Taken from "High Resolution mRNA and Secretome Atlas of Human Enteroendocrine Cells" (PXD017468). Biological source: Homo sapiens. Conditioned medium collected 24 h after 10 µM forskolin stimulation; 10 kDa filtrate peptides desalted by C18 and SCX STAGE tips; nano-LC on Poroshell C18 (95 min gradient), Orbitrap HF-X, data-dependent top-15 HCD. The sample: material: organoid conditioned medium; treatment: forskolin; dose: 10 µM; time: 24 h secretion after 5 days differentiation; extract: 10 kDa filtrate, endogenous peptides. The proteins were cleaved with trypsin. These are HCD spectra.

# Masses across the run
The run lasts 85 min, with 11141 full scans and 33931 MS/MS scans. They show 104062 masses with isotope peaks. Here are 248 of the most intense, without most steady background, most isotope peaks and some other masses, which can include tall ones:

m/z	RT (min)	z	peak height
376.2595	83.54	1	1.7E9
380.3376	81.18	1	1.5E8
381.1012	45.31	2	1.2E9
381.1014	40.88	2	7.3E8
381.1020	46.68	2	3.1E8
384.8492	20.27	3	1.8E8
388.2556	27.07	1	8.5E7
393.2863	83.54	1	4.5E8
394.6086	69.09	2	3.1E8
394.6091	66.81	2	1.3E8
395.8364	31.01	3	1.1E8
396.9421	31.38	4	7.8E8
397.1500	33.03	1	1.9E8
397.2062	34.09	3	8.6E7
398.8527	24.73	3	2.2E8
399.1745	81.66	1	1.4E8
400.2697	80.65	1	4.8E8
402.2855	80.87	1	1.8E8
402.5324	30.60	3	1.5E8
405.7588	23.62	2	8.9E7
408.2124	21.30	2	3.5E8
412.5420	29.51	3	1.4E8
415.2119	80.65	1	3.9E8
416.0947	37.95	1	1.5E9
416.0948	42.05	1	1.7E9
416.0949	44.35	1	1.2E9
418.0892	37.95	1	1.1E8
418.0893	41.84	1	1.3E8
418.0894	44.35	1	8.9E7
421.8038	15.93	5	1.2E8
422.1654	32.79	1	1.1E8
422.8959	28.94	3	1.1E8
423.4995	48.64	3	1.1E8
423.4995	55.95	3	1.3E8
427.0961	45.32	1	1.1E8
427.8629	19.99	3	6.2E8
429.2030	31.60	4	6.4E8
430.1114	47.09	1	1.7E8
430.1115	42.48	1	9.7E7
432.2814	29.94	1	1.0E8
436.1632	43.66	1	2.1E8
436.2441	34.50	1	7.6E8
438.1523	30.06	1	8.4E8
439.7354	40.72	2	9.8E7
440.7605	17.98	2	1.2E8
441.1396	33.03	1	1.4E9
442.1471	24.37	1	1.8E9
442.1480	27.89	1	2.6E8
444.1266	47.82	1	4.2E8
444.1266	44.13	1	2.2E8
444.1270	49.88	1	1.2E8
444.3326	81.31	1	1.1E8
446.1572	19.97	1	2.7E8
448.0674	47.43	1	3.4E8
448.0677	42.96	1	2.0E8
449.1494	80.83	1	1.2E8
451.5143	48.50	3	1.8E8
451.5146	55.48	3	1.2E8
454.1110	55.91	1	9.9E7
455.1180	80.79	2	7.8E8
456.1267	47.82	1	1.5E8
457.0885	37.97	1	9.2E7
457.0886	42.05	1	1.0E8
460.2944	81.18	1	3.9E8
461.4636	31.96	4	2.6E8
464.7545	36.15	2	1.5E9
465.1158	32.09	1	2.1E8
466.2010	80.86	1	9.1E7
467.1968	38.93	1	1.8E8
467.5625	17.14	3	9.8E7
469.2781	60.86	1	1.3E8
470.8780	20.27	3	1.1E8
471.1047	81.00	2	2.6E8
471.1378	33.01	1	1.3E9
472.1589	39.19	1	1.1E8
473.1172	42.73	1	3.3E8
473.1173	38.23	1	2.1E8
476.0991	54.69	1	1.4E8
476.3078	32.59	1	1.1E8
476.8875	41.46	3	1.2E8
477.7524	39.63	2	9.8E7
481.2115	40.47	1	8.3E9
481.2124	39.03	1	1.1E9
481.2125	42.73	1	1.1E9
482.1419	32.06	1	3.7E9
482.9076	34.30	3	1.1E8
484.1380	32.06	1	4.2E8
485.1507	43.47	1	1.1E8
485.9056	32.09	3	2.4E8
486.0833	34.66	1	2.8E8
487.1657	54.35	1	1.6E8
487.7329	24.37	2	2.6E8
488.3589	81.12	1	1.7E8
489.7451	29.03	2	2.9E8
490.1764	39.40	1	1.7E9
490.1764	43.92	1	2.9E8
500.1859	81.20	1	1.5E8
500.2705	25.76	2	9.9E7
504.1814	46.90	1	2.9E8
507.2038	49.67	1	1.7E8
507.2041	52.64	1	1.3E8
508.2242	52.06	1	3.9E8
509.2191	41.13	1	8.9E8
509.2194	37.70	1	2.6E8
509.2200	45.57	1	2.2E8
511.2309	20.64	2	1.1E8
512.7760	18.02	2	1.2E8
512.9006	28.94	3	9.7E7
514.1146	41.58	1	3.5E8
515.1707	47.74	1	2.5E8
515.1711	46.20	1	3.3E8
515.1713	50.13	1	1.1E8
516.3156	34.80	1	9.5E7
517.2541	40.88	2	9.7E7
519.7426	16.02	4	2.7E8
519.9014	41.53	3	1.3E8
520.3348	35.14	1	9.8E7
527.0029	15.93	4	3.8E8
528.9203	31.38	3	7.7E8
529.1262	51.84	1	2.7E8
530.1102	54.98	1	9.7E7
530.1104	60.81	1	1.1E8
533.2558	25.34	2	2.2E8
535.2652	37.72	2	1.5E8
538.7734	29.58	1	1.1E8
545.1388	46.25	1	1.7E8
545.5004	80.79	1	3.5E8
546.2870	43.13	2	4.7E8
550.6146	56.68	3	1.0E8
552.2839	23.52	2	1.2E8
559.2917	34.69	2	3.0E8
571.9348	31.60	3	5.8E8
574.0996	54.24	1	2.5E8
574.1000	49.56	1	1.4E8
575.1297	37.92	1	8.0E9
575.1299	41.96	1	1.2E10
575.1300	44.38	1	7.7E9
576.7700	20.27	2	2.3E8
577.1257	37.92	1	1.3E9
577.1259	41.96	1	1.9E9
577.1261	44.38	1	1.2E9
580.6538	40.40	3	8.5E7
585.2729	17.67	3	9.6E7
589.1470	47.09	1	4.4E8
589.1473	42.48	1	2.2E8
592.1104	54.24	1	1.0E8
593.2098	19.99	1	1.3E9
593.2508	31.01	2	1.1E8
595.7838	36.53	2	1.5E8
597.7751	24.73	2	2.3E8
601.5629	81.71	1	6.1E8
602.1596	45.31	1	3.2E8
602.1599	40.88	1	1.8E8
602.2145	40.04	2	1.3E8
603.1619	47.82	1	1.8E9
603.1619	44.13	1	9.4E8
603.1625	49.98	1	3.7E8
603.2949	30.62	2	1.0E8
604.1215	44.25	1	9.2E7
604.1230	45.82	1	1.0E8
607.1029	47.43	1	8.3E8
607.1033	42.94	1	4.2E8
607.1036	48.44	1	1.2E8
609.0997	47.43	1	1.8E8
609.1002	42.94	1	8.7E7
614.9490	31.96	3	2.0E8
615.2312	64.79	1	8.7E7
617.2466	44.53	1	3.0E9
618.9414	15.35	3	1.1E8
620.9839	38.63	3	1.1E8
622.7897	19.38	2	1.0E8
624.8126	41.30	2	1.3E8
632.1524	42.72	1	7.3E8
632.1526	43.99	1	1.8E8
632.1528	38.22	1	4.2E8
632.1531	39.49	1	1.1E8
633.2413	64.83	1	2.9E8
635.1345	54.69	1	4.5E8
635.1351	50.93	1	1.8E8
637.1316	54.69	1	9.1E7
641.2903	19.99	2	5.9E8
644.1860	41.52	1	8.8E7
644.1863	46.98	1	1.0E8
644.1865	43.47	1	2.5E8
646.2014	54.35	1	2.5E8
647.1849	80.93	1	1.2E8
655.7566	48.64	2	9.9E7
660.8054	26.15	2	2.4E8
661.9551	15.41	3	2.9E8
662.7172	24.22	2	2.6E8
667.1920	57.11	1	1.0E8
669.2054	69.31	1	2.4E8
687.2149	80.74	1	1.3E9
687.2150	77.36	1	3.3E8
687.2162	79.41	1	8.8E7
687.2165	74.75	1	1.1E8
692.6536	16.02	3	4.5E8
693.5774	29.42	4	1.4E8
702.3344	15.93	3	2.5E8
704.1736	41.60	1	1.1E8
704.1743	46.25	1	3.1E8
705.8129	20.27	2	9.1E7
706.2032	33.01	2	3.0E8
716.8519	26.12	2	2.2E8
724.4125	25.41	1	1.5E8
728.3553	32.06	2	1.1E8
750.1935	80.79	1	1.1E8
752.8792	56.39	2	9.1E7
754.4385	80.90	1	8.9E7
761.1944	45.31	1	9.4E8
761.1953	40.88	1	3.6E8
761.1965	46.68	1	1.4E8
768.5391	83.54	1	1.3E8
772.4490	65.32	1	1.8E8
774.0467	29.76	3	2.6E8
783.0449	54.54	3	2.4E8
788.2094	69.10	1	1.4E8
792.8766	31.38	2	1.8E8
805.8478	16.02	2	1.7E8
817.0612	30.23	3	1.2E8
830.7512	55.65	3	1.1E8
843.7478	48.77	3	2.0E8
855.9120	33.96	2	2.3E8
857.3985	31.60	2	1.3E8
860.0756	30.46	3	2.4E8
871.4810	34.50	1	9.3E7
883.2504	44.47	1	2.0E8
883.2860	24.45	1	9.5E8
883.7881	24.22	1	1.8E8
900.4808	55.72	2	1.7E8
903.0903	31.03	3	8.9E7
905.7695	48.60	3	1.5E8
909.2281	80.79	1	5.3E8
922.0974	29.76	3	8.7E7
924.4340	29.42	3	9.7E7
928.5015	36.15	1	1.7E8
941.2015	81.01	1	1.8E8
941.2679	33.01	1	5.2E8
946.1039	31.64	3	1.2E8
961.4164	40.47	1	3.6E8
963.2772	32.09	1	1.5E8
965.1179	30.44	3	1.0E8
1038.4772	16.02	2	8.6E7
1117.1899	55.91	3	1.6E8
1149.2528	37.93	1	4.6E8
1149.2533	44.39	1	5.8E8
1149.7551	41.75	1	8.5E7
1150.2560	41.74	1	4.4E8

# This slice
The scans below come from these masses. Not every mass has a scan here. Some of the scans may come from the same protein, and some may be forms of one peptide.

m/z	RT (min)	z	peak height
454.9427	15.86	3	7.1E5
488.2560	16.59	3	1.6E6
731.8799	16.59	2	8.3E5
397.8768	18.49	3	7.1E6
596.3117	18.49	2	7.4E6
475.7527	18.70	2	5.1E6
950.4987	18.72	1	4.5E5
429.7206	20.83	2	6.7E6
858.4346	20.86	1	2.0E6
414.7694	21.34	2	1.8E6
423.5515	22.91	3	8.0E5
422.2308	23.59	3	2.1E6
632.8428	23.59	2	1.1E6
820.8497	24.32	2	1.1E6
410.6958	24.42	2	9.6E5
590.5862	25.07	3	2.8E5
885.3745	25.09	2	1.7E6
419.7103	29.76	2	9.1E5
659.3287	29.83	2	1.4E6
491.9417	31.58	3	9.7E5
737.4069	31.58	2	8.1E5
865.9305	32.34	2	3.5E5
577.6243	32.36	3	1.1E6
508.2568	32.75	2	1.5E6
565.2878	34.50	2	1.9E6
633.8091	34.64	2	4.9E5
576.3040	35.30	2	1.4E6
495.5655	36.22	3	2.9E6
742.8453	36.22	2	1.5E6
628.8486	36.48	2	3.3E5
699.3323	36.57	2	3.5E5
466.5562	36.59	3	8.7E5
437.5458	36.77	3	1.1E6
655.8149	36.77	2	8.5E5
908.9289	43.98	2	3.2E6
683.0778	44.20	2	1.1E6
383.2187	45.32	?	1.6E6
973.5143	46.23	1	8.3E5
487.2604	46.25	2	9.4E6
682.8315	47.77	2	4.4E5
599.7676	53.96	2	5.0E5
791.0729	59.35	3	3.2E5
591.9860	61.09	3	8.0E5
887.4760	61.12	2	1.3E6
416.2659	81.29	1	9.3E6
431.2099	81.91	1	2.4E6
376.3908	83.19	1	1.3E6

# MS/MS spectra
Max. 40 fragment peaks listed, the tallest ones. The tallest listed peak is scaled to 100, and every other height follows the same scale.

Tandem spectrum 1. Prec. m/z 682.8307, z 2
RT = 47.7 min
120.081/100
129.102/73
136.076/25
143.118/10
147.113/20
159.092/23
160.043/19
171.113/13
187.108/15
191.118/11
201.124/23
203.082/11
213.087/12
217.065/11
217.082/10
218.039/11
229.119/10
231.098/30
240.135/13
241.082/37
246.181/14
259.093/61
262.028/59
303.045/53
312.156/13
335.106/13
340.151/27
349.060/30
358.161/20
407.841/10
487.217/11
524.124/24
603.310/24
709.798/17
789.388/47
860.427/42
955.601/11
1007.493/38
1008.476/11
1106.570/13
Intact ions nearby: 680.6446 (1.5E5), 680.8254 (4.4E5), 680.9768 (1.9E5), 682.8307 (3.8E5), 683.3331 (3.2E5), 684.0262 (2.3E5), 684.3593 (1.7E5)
Best hit: EEVFAWNNEVK [very strong, 99%]
Fragment assignments:
120.081: Imm-F
129.102: y1-18
147.113: y1
159.092: Imm-W
201.124: int. EV-28
229.119: int. EV
231.098: a2
241.082: b2-18
246.181: y2
259.093: b2
340.151: b3-18
358.161: b3
487.217: b4-18
603.310: y5
789.388: y6
860.427: y7
1007.493: y8
1106.570: y9

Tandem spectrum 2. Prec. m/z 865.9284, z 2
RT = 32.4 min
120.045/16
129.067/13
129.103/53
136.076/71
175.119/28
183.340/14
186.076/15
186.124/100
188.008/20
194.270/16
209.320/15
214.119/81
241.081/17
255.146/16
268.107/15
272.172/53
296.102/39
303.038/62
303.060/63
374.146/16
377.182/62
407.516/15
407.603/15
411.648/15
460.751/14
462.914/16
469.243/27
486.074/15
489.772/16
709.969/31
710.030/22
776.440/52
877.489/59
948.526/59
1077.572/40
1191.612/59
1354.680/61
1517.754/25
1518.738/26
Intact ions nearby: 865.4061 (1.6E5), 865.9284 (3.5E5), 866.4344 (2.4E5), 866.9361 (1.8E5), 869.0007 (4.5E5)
Best hit: NVYYNEATGGKYVPR [very strong, 99%]
Fragment assignments:
136.076: Imm-Y
175.119: y1
186.124: a2
214.119: b2
255.146: y2-17
272.172: y2
377.182: b3
776.440: y7
877.489: y8
948.526: y9
1077.572: y10
1191.612: y11
1354.680: y12

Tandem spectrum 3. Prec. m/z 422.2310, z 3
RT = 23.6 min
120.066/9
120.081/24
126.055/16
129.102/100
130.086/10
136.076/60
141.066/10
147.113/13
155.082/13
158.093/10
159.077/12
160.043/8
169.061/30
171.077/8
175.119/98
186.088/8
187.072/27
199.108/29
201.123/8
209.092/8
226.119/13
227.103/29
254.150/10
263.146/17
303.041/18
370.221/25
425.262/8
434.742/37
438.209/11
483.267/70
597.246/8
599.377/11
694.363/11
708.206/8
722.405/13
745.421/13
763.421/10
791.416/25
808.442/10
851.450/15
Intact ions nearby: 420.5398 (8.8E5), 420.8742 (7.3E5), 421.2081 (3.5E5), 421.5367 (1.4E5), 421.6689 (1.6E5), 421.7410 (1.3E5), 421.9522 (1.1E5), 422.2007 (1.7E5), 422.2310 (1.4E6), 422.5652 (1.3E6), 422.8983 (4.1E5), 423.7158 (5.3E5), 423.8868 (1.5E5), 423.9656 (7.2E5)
Best hit: EGLPEASRLHR [very strong, 99%]
Fragment assignments:
158.093: y1-17
159.077: a2
169.061: b2-18
175.119: y1
187.072: b2
370.221: y6^2+
425.262: y3
434.742: y7^2+
483.267: y8^2+
722.405: y6-17
851.450: y7-17

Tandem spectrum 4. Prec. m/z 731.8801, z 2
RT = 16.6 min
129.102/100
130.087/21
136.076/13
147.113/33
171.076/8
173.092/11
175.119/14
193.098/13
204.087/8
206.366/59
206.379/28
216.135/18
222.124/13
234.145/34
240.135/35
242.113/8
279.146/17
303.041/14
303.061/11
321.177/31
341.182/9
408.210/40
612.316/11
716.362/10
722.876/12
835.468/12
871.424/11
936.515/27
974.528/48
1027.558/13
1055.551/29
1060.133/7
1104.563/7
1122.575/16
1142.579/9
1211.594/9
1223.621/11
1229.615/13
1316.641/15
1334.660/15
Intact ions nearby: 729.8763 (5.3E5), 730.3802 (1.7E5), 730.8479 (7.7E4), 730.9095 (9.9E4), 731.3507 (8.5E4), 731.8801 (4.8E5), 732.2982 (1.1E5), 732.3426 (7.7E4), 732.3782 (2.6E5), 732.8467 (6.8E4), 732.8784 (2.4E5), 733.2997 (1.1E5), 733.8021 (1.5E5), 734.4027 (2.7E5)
Best hit: (pyro)-QKTGETSRALSSSK [very strong, 99%]
Fragment assignments:
129.102: y1-18
130.087: y1-17
147.113: y1
216.135: y2-18
222.124: b2-18
234.145: y2
240.135: b2
321.177: y3
341.182: b3
408.210: y4
612.316: y12^2+
722.876: precursor-18^2+
835.468: y8
871.424: b8
936.515: y9
1027.558: a10
1055.551: b10
1104.563: y11-18
1122.575: y11
1142.579: b11
1211.594: b12-18
1223.621: y12
1229.615: b12
1316.641: b13

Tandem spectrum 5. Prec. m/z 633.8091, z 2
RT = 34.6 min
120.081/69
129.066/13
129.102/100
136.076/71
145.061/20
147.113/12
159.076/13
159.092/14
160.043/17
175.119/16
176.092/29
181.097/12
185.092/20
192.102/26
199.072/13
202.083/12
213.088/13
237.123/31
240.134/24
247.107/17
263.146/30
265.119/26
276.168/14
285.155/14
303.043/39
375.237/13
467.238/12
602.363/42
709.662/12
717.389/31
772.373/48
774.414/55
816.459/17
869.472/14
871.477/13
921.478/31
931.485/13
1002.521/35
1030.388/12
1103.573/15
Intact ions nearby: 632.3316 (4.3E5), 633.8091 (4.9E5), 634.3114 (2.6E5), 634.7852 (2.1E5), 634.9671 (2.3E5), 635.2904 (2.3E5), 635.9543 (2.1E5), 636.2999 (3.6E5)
Best hit: SGGGSFGDNLVTR [very strong, 99%]
Fragment assignments:
120.081: Imm-F
145.061: b2
175.119: y1
202.083: b3
276.168: y2
375.237: y3
602.363: y5
717.389: y6
774.414: y7
921.478: y8

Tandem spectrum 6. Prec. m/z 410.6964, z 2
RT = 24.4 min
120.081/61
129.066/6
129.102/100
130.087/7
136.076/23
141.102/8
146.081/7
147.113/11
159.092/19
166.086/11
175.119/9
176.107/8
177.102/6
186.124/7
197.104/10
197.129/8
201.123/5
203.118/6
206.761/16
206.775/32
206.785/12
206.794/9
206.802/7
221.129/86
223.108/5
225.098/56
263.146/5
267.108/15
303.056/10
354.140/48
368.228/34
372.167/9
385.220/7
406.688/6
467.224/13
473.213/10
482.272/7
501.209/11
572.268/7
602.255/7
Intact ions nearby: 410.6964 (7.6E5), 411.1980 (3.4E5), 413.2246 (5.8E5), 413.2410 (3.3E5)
Best hit: TFSHELS [weak, 60%]
Fragment assignments:
120.081: Imm-F
201.123: y2-18
221.129: a2
354.140: int. SHE
372.167: int. FSH
467.224: y4-18
473.213: b4
501.209: int. FSHE
572.268: y5
602.255: b5

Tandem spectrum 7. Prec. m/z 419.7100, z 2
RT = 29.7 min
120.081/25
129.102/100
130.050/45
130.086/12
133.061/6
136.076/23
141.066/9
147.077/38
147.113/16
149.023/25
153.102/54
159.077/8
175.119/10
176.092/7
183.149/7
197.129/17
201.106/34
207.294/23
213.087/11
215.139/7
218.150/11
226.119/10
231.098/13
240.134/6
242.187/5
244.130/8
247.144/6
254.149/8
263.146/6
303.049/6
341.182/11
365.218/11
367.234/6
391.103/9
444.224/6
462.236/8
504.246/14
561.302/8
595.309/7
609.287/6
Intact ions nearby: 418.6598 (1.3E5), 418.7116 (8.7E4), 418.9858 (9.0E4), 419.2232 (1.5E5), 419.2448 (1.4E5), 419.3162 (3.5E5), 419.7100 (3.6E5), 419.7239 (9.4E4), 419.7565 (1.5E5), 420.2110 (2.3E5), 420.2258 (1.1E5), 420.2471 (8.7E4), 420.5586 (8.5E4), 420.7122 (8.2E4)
Best hit: GEKFVMQ [strong, 95%]
Fragment assignments:
120.081: Imm-F
130.050: y1-17
147.077: y1
159.077: a2
444.224: b4-18
462.236: b4
561.302: b5

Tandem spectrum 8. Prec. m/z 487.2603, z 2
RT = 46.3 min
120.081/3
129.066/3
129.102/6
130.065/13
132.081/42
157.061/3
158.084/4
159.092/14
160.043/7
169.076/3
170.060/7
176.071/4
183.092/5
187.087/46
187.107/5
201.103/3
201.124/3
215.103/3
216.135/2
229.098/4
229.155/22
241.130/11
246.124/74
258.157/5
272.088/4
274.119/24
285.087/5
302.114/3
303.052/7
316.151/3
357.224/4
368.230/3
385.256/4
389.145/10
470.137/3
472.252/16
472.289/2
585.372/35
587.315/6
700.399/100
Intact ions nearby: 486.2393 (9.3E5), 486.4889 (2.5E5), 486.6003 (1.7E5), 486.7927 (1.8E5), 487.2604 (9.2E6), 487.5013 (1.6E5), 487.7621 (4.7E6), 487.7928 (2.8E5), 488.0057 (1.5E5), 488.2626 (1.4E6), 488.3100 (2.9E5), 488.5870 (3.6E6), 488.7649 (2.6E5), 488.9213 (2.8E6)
Best hit: SWDVTRPL [strong, 90%]
Fragment assignments:
159.092: Imm-W
187.107: int. DV-28
201.124: int. VT
215.103: int. DV
229.155: y2
246.124: a2
258.157: int. TR
274.119: b2
302.114: int. WD
316.151: int. DVT
357.224: int. VTR
368.230: y3-17
385.256: y3
389.145: b3
472.252: int. DVTR
585.372: y5
700.399: y6

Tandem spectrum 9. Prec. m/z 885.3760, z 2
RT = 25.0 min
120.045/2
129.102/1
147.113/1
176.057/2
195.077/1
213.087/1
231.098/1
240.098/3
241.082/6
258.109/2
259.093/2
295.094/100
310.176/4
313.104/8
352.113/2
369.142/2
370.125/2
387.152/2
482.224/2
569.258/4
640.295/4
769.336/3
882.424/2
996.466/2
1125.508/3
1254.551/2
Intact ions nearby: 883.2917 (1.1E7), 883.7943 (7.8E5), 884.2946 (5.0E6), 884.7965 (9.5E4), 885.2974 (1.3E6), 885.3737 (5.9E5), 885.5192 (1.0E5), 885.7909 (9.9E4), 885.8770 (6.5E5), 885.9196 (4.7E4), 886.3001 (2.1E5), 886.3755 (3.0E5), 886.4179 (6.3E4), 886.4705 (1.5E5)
Best hit: EEEQEENLEASGDYK [very strong, 98%]
Fragment assignments:
129.102: y1-18
147.113: y1
231.098: a2
241.082: b2-18
259.093: b2
310.176: y2
369.142: int. EEQ-18
370.125: b3-18
387.152: int. EEQ
482.224: y4
569.258: y5
640.295: y6
769.336: y7
882.424: y8
996.466: y9
1125.508: y10
1254.551: y11

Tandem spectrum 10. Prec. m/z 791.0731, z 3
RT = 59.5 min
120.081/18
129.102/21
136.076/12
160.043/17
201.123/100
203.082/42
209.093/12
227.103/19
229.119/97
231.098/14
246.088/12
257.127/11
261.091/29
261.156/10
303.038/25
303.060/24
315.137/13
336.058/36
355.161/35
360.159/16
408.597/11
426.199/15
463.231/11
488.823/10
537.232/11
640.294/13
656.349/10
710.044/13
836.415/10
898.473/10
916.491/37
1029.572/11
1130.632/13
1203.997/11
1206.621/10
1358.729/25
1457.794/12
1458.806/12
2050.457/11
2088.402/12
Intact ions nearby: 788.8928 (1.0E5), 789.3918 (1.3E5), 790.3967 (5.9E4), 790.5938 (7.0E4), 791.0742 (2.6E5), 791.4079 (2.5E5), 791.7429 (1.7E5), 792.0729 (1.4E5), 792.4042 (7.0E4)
Best hit: DLMEPEQAVDLTLPKVEAMNK [strong, 90%]
Fragment assignments:
129.102: y1-18
201.123: a2
209.093: int. EP-18
227.103: int. EP
229.119: b2
246.088: int. MN
261.091: int. ME
261.156: y2
355.161: int. PEQ
360.159: b3
426.199: int. PEQA
463.231: y4
640.294: int. PEQAVD
898.473: y8-18
916.491: y8
1029.572: y9
1130.632: y10
1358.729: y12
1457.794: y13
1458.806: y13 isotope

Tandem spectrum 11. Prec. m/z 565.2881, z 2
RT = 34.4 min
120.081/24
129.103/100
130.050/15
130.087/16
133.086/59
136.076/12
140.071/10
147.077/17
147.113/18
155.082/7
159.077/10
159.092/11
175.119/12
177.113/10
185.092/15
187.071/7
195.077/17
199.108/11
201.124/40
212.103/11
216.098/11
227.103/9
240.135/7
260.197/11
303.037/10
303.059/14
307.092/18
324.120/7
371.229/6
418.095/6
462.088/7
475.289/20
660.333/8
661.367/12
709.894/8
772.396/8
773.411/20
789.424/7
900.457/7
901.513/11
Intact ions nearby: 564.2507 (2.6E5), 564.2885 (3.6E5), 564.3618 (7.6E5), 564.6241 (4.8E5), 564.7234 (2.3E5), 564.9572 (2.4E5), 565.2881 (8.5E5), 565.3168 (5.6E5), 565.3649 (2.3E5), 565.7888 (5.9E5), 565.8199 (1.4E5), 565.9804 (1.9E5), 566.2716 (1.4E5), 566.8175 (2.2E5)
Best hit: NPEQWSQLK [very strong, 99%]
Fragment assignments:
129.103: y1-18
130.087: y1-17
147.113: y1
159.092: Imm-W
195.077: b2-17
212.103: b2
260.197: y2
324.120: b3-17
371.229: y3-17
475.289: y4
661.367: y5
772.396: y6-17
789.424: y6
900.457: y7-18

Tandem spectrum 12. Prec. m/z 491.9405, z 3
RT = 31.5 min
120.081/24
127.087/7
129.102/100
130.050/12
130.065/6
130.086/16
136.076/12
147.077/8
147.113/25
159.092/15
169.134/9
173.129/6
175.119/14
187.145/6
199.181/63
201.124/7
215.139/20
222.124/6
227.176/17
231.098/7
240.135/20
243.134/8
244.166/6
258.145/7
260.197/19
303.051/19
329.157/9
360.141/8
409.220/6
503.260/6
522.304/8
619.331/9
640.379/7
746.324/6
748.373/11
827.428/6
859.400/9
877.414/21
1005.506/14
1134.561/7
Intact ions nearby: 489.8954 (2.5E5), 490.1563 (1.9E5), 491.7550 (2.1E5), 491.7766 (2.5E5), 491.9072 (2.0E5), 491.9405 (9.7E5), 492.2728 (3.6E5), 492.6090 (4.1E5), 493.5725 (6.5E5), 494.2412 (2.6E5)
Best hit: IILEKEETEELK [very strong, 99%]
Fragment assignments:
129.102: y1-18
130.086: y1-17
147.113: y1
199.181: a2
227.176: b2
260.197: y2
360.141: int. EET
503.260: y8^2+
619.331: y5
748.373: y6
859.400: y7-18
877.414: y7
1005.506: y8
1134.561: y9

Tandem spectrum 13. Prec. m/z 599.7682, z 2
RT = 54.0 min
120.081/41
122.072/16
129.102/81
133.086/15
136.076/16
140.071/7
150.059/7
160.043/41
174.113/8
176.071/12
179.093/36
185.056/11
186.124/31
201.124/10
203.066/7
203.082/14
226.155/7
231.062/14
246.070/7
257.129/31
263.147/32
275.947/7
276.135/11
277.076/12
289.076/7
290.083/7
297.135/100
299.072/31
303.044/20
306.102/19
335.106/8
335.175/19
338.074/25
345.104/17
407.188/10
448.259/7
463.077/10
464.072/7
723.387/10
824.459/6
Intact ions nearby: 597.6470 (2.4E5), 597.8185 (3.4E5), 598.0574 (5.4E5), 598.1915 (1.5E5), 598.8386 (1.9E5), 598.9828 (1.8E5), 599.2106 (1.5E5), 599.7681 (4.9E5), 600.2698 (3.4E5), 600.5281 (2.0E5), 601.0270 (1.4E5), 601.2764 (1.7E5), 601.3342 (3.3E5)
Best hit: DDNMFQIGKM [strong, 90%]
Fragment assignments:
120.081: Imm-F
150.059: y1
203.066: a2
231.062: b2
335.175: y3
345.104: b3
448.259: y4
723.387: y6

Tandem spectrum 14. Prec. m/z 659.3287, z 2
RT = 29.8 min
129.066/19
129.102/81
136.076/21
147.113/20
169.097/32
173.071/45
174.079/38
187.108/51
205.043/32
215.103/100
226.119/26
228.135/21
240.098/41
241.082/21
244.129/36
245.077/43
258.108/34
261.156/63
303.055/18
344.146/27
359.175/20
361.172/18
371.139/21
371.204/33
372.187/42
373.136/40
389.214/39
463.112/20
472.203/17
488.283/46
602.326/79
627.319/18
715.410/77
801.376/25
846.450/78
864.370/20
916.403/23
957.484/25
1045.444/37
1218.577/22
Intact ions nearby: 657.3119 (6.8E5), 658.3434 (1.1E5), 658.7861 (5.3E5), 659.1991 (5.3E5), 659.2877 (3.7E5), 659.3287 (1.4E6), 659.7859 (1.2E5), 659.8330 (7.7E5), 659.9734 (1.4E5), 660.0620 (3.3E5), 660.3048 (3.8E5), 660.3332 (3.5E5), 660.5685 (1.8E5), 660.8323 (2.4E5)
Best hit: VDEQMLNVQNK [very strong, 99%]
Fragment assignments:
129.102: y1-18
147.113: y1
187.108: a2
215.103: b2
228.135: int. LN
240.098: int. EQ-18
244.129: y2-17
245.077: int. DE
258.108: int. EQ
261.156: y2
344.146: b3
359.175: int. MLN
371.204: y3-18
372.187: y3-17
373.136: int. DEQ
389.214: y3
472.203: b4
488.283: y4
602.326: y5
715.410: y6
846.450: y7
957.484: y8-17
1218.577: y10

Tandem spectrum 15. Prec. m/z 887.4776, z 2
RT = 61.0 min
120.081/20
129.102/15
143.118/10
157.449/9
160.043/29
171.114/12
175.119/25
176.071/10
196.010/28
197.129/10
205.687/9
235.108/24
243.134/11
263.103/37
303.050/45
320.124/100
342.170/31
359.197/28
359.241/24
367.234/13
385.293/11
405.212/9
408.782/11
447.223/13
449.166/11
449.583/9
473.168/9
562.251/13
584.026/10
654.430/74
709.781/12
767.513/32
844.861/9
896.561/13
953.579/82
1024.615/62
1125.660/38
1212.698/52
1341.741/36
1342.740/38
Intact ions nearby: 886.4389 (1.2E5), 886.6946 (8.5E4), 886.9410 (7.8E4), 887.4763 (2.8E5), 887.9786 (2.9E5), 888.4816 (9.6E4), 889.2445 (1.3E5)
Best hit: DFGLESTAGEIPVVAIR [very strong, 99%]
Fragment assignments:
120.081: Imm-F
143.118: int. GL-28
171.114: int. GL
175.119: y1
197.129: int. PV
235.108: a2
243.134: int. LE
263.103: b2
320.124: b3
359.241: y3
367.234: int. PVVA
447.223: int. FGLE
562.251: b5
654.430: y6
767.513: y7
896.561: y8
953.579: y9
1024.615: y10
1125.660: y11
1212.698: y12
1341.741: y13
1342.740: y13 isotope

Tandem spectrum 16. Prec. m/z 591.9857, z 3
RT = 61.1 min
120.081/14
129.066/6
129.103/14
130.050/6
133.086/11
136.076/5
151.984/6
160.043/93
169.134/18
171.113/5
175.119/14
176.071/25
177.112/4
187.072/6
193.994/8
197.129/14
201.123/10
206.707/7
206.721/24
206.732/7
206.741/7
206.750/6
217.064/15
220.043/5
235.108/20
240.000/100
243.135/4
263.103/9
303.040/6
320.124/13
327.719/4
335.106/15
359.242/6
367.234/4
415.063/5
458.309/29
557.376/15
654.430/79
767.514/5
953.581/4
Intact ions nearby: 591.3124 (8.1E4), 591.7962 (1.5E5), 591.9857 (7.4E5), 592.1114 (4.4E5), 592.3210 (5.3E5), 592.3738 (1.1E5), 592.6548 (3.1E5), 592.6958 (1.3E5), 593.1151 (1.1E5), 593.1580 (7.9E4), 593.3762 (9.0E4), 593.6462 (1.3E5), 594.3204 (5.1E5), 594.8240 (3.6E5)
The same neutral mass as scan 15, in a different charge state and at about the same time. Recurring here: scan 15's b2, b3, y1, y3, y6, y7 and y9.
Best hit: DFGLESTAGEIPVVAIR [very strong, 99%]
Fragment assignments:
120.081: Imm-F
175.119: y1
235.108: a2
263.103: b2
320.124: b3
327.719: y6^2+
359.242: y3
367.234: int. PVVA
458.309: y4
557.376: y5
654.430: y6
767.514: y7
953.581: y9

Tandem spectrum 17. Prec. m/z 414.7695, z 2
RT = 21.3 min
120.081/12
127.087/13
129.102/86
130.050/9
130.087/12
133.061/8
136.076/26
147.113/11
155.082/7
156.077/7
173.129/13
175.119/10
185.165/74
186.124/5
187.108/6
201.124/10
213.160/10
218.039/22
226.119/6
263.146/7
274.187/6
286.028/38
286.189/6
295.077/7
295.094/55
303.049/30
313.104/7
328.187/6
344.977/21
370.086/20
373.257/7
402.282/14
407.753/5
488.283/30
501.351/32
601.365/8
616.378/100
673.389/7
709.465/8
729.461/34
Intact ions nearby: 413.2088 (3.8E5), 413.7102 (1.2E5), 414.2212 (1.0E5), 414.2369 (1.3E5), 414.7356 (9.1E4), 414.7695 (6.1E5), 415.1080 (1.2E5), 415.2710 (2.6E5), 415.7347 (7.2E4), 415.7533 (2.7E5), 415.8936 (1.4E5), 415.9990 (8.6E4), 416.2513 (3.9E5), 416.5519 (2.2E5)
Best hit: VLDVVRK [very strong, 99%]
Fragment assignments:
129.102: y1-18
130.087: y1-17
147.113: y1
185.165: a2
213.160: b2
286.189: y2-17
328.187: b3
402.282: y3
501.351: y4
616.378: y5
729.461: y6

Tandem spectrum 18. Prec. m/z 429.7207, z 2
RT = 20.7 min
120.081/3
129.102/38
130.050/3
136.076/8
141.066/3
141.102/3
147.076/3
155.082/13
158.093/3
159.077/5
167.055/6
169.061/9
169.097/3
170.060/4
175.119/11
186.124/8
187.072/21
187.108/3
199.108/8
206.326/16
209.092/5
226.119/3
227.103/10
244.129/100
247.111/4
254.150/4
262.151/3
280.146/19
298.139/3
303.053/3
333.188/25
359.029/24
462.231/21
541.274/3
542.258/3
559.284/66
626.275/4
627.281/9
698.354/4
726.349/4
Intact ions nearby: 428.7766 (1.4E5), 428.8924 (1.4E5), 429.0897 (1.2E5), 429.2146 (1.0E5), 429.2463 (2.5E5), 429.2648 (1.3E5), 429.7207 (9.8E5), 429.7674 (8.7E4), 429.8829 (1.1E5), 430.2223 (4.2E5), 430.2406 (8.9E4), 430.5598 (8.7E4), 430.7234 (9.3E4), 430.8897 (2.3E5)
Compared with scan 3, the neutral mass is about 406.24 Da lighter. Shared peaks include that scan's b2 and y1. Shifted by that mass, divided by the ion's charge: that scan's y8^2+ to 280.146 (y5^2+ here).
Best hit: EGLPEASR [very strong, 99%]
Fragment assignments:
158.093: y1-17
159.077: a2
169.061: b2-18
175.119: y1
187.072: b2
262.151: y2
280.146: y5^2+
298.139: int. PEA
333.188: y3
462.231: y4
541.274: y5-18
542.258: y5-17
559.284: y5

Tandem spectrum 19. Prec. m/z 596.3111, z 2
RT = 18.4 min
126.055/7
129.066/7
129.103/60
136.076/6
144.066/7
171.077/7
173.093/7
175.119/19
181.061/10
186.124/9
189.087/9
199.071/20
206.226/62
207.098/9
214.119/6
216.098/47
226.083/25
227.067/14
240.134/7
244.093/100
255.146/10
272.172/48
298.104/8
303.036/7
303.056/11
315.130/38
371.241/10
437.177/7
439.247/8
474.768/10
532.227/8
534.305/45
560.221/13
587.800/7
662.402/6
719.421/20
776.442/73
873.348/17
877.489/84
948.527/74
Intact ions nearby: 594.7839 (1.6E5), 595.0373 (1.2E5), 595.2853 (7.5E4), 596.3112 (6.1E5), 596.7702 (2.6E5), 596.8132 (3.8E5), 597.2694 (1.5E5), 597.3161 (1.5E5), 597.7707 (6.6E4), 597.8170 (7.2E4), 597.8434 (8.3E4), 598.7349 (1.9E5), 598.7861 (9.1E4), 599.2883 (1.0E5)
Compared with scan 2, this peptide measures about 539.23 Da lighter. Shared peaks include scan 2's y1, y2, y7, y8 and y9.
Best hit: NEATGGKYVPR [very strong, 99%]
Fragment assignments:
136.076: Imm-Y
173.093: int. AT
175.119: y1
186.124: int. GK
216.098: a2
226.083: b2-18
227.067: b2-17
244.093: b2
255.146: y2-17
272.172: y2
298.104: b3-17
315.130: b3
371.241: y3
439.247: y8^2+
474.768: y9^2+
534.305: y4
587.800: precursor-17^2+
662.402: y5
719.421: y6
776.442: y7
877.489: y8
948.527: y9

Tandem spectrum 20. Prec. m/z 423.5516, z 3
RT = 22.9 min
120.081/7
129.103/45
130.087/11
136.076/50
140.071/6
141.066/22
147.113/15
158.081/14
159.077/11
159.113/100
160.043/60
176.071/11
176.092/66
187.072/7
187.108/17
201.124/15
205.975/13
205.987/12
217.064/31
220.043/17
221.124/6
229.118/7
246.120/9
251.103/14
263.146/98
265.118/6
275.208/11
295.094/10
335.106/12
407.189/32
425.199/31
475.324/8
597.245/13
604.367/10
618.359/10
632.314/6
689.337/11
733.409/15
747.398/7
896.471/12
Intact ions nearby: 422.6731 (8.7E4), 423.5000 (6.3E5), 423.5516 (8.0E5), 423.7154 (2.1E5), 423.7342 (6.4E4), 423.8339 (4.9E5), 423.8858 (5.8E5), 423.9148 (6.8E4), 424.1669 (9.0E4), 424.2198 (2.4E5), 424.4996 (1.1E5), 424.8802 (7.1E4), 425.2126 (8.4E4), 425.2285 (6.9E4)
Best hit: SVADYEETVKK [very strong, 98%]
Fragment assignments:
129.103: y1-18
130.087: y1-17
136.076: Imm-Y
147.113: y1
159.113: a2
187.108: b2
275.208: y2
475.324: y4
604.367: y5
733.409: y6
896.471: y7

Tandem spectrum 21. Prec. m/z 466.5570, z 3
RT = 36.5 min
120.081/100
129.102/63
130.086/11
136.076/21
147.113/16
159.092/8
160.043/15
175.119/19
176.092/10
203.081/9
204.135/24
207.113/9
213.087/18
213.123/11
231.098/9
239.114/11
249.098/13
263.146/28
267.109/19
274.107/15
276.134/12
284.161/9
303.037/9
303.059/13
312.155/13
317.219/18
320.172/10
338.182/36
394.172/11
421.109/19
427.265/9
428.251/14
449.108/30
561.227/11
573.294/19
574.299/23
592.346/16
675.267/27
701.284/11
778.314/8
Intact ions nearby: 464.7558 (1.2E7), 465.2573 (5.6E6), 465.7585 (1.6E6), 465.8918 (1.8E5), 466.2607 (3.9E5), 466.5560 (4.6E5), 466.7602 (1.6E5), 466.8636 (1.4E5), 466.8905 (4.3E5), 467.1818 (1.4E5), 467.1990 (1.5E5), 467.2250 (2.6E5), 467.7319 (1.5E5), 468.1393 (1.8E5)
Best hit: SSRDDNMFQIGK [very strong, 99%]
Fragment assignments:
120.081: Imm-F
129.102: y1-18
130.086: y1-17
147.113: y1
204.135: y2
317.219: y3
427.265: y4-18
428.251: y4-17
561.227: b5
592.346: y5
675.267: b6

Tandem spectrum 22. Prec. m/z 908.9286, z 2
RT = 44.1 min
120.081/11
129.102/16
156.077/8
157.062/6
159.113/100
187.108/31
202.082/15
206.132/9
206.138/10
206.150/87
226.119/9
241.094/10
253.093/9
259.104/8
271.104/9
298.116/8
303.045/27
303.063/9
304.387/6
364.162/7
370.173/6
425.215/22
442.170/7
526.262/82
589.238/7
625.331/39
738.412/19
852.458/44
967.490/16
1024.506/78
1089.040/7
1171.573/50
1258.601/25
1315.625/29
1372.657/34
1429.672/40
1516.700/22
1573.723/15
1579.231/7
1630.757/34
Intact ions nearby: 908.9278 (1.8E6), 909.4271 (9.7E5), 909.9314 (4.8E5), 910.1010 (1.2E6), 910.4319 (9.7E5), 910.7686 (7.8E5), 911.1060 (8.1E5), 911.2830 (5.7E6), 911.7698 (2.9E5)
Best hit: SVGGSGGGSFGDNLVTRSY [very strong, 99%]
Fragment assignments:
120.081: Imm-F
159.113: a2
187.108: b2
202.082: int. GGS
226.119: b3-18
259.104: int. GGSG
370.173: b5-18
425.215: y3
526.262: y4
625.331: y5
738.412: y6
852.458: y7
967.490: y8
1024.506: y9
1171.573: y10
1258.601: y11
1315.625: y12
1372.657: y13
1429.672: y14
1516.700: y15
1573.723: y16
1630.757: y17

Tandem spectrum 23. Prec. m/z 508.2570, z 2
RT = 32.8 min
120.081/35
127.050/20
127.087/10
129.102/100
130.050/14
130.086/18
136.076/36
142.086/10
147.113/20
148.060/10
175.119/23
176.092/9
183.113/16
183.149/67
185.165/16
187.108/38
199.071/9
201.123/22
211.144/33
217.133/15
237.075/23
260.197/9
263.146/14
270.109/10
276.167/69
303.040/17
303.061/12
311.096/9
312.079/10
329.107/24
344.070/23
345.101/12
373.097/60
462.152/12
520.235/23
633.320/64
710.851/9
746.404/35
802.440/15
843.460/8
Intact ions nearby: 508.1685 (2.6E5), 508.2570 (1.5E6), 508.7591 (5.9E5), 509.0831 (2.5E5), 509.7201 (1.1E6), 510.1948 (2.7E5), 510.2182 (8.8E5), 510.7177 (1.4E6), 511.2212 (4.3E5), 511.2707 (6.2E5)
Best hit: GDPLLEDTR [very strong, 99%]
Fragment assignments:
175.119: y1
270.109: b3
276.167: y2
520.235: y4
633.320: y5
746.404: y6
843.460: y7

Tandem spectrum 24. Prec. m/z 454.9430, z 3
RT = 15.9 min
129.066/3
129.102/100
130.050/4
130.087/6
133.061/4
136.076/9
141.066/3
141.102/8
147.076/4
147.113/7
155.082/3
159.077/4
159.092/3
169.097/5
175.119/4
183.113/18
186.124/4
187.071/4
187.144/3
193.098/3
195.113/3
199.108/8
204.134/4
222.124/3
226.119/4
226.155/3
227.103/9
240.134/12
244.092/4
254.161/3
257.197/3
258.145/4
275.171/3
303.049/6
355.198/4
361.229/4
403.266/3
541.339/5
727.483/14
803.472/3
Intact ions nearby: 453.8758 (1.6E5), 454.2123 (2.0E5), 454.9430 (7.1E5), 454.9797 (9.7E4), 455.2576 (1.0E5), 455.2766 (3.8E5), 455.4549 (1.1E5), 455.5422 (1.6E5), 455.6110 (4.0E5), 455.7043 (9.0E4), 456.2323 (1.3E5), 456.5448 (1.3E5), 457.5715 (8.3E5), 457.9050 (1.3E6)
Best hit: (pyro)-QVAPEKPVKKQK [strong, 90%]
Fragment assignments:
129.102: y1-18
130.087: y1-17
147.113: y1
183.113: a2
193.098: b2-18
258.145: y2-17
275.171: y2
355.198: int. PEK
361.229: y9^3+
403.266: y3
541.339: y9^2+
727.483: y6

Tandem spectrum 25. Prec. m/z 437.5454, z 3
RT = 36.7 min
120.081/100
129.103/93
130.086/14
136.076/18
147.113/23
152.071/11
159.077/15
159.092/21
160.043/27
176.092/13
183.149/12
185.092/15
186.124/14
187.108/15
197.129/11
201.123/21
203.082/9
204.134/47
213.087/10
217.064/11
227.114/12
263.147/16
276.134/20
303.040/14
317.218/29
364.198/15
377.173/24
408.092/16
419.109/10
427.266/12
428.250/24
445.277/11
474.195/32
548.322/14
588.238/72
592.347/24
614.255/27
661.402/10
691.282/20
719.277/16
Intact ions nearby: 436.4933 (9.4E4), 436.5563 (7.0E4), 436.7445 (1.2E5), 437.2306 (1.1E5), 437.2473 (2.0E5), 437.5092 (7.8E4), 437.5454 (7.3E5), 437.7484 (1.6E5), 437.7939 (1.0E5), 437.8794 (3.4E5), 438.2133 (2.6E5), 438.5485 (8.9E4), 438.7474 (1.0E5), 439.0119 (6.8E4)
Compared with scan 21, the neutral mass is about 87.03 Da lighter. The peaks in common include scan 21's y1, y2, y3 and y5. Moved by the same mass: that scan's b5 to 474.195 (b4 here), b6 to 588.238 (b5 here).
Best hit: SRDDNMFQIGK [very strong, 99%]
Fragment assignments:
120.081: Imm-F
129.103: y1-18
130.086: y1-17
147.113: y1
186.124: y2-18
187.108: y2-17
204.134: y2
227.114: b2-17
276.134: int. FQ
317.218: y3
427.266: y4-18
428.250: y4-17
445.277: y4
474.195: b4
588.238: b5
592.347: y5
691.282: a6
719.277: b6

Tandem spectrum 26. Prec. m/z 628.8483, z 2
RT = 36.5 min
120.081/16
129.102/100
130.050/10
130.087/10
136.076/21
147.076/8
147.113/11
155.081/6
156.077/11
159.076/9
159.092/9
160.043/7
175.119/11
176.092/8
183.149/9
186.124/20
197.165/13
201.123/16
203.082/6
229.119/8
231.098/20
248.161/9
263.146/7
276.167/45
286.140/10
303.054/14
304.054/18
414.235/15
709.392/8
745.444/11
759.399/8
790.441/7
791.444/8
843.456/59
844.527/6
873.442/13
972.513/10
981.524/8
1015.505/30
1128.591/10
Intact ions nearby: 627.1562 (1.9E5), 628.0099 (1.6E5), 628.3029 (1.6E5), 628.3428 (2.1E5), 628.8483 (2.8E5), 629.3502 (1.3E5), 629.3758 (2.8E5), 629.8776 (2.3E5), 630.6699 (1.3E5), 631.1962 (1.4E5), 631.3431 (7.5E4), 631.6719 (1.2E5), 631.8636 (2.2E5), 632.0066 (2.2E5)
Relative to scan 23, this peptide measures about 241.18 Da heavier. Shared peaks include that scan's y1, y2 and y7.
Best hit: KIGDPLLEDTR [very strong, 99%]
Fragment assignments:
175.119: y1
276.167: y2
286.140: int. IGD
414.235: b4
843.456: y7
981.524: b9
1015.505: y9
1128.591: y10

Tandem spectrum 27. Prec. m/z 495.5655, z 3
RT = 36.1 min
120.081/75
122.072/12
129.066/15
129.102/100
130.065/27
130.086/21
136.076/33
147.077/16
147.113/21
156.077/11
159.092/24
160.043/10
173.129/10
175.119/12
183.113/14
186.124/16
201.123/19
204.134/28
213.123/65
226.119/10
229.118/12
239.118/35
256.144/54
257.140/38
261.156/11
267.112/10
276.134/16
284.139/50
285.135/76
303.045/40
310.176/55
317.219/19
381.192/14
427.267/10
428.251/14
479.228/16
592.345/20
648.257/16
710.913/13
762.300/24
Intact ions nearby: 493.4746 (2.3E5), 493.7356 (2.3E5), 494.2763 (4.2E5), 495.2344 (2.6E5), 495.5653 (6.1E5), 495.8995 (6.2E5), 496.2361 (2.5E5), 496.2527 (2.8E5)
Against scan 21, the neutral mass is about 87.03 Da heavier. Recurring here: that scan's y1, y2, y3 and y5. Shifted by that mass: scan 21's b5 to 648.257 (b6 here), b6 to 762.300 (b7 here).
Best hit: SSSRDDNMFQIGK [very strong, 99%]
Fragment assignments:
120.081: Imm-F
129.102: y1-18
130.086: y1-17
147.077: a2
147.113: y1
186.124: y2-18
204.134: y2
317.219: y3
427.267: y4-18
428.251: y4-17
592.345: y5
648.257: b6
762.300: b7

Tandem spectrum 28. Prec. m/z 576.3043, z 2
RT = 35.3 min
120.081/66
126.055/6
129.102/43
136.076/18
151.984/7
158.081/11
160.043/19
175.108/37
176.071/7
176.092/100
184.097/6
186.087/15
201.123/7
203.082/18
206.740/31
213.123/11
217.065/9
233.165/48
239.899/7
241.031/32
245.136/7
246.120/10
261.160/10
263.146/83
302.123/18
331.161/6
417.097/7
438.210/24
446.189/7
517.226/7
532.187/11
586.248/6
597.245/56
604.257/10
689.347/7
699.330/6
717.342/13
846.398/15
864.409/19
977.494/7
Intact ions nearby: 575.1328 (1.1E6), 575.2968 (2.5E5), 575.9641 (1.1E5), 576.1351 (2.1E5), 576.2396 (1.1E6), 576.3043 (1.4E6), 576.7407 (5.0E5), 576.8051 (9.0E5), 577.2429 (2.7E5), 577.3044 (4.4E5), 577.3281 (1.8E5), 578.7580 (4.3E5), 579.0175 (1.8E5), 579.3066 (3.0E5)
Best hit: FISDKDASIVG [weak, 55%]
Fragment assignments:
120.081: Imm-F
175.108: y2
233.165: a2
261.160: b2
331.161: int. SDK
446.189: int. SDKD
846.398: b8-18
864.409: b8
977.494: b9

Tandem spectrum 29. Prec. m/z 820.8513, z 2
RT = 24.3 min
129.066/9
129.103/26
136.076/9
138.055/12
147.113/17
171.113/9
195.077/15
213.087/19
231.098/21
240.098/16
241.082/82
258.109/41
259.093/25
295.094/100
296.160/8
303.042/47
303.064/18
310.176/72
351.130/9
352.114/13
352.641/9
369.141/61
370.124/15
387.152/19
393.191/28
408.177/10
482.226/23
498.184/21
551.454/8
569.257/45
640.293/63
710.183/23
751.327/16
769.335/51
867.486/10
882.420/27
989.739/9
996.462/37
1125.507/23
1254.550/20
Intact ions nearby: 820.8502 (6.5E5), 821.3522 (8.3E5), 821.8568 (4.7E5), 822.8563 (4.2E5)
Relative to scan 9, this peptide measures about 129.05 Da lighter. Recurring here: scan 9's y4, y5, y6, y7, y8, y9, y10 and y11.
Best hit: EEQEENLEASGDYK [very strong, 99%]
Fragment assignments:
129.103: y1-18
136.076: Imm-Y
147.113: y1
231.098: a2
240.098: int. EQ-18
241.082: b2-18
258.109: int. EQ
259.093: b2
310.176: y2
369.141: b3-18
370.124: b3-17
387.152: b3
408.177: y3-17
482.226: y4
498.184: b4-18
569.257: y5
640.293: y6
751.327: y7-18
769.335: y7
882.420: y8
996.462: y9
1125.507: y10
1254.550: y11

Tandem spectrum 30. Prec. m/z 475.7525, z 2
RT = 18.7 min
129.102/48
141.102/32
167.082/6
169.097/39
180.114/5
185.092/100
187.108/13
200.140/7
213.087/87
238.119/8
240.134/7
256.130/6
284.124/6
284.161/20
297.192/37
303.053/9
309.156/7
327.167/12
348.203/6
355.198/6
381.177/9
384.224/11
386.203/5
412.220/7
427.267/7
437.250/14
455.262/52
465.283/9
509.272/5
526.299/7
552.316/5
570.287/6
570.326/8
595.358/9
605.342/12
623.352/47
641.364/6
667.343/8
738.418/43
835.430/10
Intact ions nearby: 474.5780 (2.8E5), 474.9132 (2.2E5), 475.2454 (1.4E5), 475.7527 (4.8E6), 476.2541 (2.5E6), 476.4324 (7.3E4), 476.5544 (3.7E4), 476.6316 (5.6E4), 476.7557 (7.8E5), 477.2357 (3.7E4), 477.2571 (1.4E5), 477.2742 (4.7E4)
Best hit: PDPAKSAPAP [very strong, 99%]
Fragment assignments:
169.097: y2-18
185.092: a2
187.108: y2
200.140: int. AK
213.087: b2
238.119: int. SAP-18
240.134: int. APA
256.130: int. SAP
284.124: int. DPA
284.161: y3
297.192: int. PAK
327.167: int. SAPA
355.198: y4
381.177: b4
384.224: int. PAKS
412.220: int. DPAK
455.262: int. PAKSA
509.272: b5
552.316: y6-18
570.326: y6
623.352: y7-18
641.364: y7
667.343: b7
738.418: y8
835.430: b9

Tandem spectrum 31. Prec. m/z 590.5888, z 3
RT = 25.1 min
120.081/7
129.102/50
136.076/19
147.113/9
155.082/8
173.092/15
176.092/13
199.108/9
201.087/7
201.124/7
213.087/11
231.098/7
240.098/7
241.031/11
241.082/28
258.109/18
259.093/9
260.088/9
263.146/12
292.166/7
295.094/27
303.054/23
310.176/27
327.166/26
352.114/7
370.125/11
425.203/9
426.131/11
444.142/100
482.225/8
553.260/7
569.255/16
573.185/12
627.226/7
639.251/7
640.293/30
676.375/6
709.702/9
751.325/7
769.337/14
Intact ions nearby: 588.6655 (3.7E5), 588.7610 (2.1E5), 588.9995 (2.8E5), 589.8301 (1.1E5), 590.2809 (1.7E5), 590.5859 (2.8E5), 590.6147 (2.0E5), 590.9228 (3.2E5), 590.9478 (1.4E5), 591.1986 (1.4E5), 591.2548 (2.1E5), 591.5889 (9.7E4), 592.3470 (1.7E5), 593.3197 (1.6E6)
The same neutral mass as scan 9, in a different charge state and at about the same time. The peaks in common include that scan's b2, y1, y2, y4, y5, y6 and y7.
Best hit: EEEQEENLEASGDYK [strong, 90%]
Fragment assignments:
129.102: y1-18
136.076: Imm-Y
147.113: y1
231.098: a2
241.082: b2-18
259.093: b2
260.088: int. SGD
292.166: y2-18
310.176: y2
370.125: b3-18
425.203: y3
482.225: y4
569.255: y5
627.226: b5-18
640.293: y6
751.325: y7-18
769.337: y7

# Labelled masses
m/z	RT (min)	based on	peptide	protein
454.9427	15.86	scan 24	(pyro)-QVAPEKPVKKQK	SUB1
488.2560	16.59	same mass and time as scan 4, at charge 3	(pyro)-QKTGETSRALSSSK	SUB1
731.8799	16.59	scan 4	(pyro)-QKTGETSRALSSSK	SUB1
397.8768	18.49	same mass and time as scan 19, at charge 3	NEATGGKYVPR	TUBB4B (or a close relative)
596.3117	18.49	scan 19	NEATGGKYVPR	TUBB4B (or a close relative)
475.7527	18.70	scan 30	PDPAKSAPAP	H2BC9 (or a close relative)
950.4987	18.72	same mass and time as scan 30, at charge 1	PDPAKSAPAP	H2BC9 (or a close relative)
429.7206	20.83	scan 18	EGLPEASR	GDF15
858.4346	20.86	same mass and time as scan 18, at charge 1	EGLPEASR	GDF15
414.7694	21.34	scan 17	VLDVVRK	TUBB4B (or a close relative)
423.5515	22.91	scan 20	SVADYEETVKK	ALDH7A1
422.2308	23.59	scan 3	EGLPEASRLHR	GDF15
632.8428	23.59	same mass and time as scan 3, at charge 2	EGLPEASRLHR	GDF15
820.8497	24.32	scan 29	EEQEENLEASGDYK	XRCC6
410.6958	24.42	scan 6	TFSHELS (uncertain)	PDIA3, if the peptide is right
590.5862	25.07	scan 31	EEEQEENLEASGDYK	XRCC6
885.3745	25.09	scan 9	EEEQEENLEASGDYK	XRCC6
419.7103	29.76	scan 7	GEKFVMQ	PDIA3
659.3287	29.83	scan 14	VDEQMLNVQNK	TUBB4B (or a close relative)
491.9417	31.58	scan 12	IILEKEETEELK	XRCC6
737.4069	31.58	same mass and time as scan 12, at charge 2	IILEKEETEELK	XRCC6
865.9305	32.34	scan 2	NVYYNEATGGKYVPR	TUBB4B
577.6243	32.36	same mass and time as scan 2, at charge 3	NVYYNEATGGKYVPR	TUBB4B
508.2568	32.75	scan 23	GDPLLEDTR	ALDH9A1
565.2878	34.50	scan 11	NPEQWSQLK	SUB1
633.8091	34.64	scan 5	SGGGSFGDNLVTR	LMNA
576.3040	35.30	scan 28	FISDKDASIVG (uncertain)	PDIA3, if the peptide is right
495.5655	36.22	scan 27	SSSRDDNMFQIGK	SUB1
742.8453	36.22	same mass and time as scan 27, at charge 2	SSSRDDNMFQIGK	SUB1
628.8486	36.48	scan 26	KIGDPLLEDTR	ALDH9A1
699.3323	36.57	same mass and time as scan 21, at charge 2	SSRDDNMFQIGK	SUB1
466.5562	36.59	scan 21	SSRDDNMFQIGK	SUB1
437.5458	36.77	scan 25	SRDDNMFQIGK	SUB1
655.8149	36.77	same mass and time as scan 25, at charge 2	SRDDNMFQIGK	SUB1
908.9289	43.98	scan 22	SVGGSGGGSFGDNLVTRSY	LMNA
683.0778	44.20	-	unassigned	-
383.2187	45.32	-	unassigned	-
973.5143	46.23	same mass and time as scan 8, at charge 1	SWDVTRPL	GDF15
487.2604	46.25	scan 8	SWDVTRPL	GDF15
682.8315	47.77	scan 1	EEVFAWNNEVK	ALDH7A1
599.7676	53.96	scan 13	DDNMFQIGKM	SUB1
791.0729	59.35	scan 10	DLMEPEQAVDLTLPKVEAMNK	XRCC6
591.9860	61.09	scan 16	DFGLESTAGEIPVVAIR	PDIA3
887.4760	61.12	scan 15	DFGLESTAGEIPVVAIR	PDIA3
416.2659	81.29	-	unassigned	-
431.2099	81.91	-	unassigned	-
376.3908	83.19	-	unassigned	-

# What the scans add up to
- Scans 1 and 20: 2 peptides of Alpha-aminoadipic semialdehyde dehydrogenase (ALDH7A1, P49419). These scans cover residues 84-94 and 442-452 of its 539 residues.
- Scans 2, 14, 17 and 19: 4 peptides of Tubulin beta-4B chain (TUBB4B, P68371). These scans cover residues 48-62, 116-122 and 326-336 of its 445 residues. 3 of the peptides could also come from a close relative.
- Scans 3, 8 and 18: 3 peptides of Growth/differentiation factor 15 (GDF15, Q99988). These scans cover residues 112-122 and 134-141 of its 308 residues.
- Scans 4, 11, 13, 21, 24, 25 and 27: 7 peptides of Activated RNA polymerase II transcriptional coactivator p15 (SUB1, P53999). These scans cover residues 30-53, 56-69 and 106-114 of its 127 residues.
- Scans 5 and 22: 2 peptides of Prelamin-A/C (LMNA, P02545). These scans cover residues 628-646 of its 664 residues.
- Scans 7, 15 and 16: 2 peptides of Protein disulfide-isomerase A3 (PDIA3, P30101). These scans cover residues 313-329 and 333-339 of its 505 residues. Scans 6 and 28 may belong here too.
- Scans 9, 10, 12, 29 and 31: 4 peptides of X-ray repair cross-complementing protein 6 (XRCC6, P12956). These scans cover residues 17-31, 327-338 and 496-516 of its 609 residues.
- Scans 23 and 26: 2 peptides of 4-trimethylaminobutyraldehyde dehydrogenase (ALDH9A1, P49189). These scans cover residues 316-326 of its 494 residues.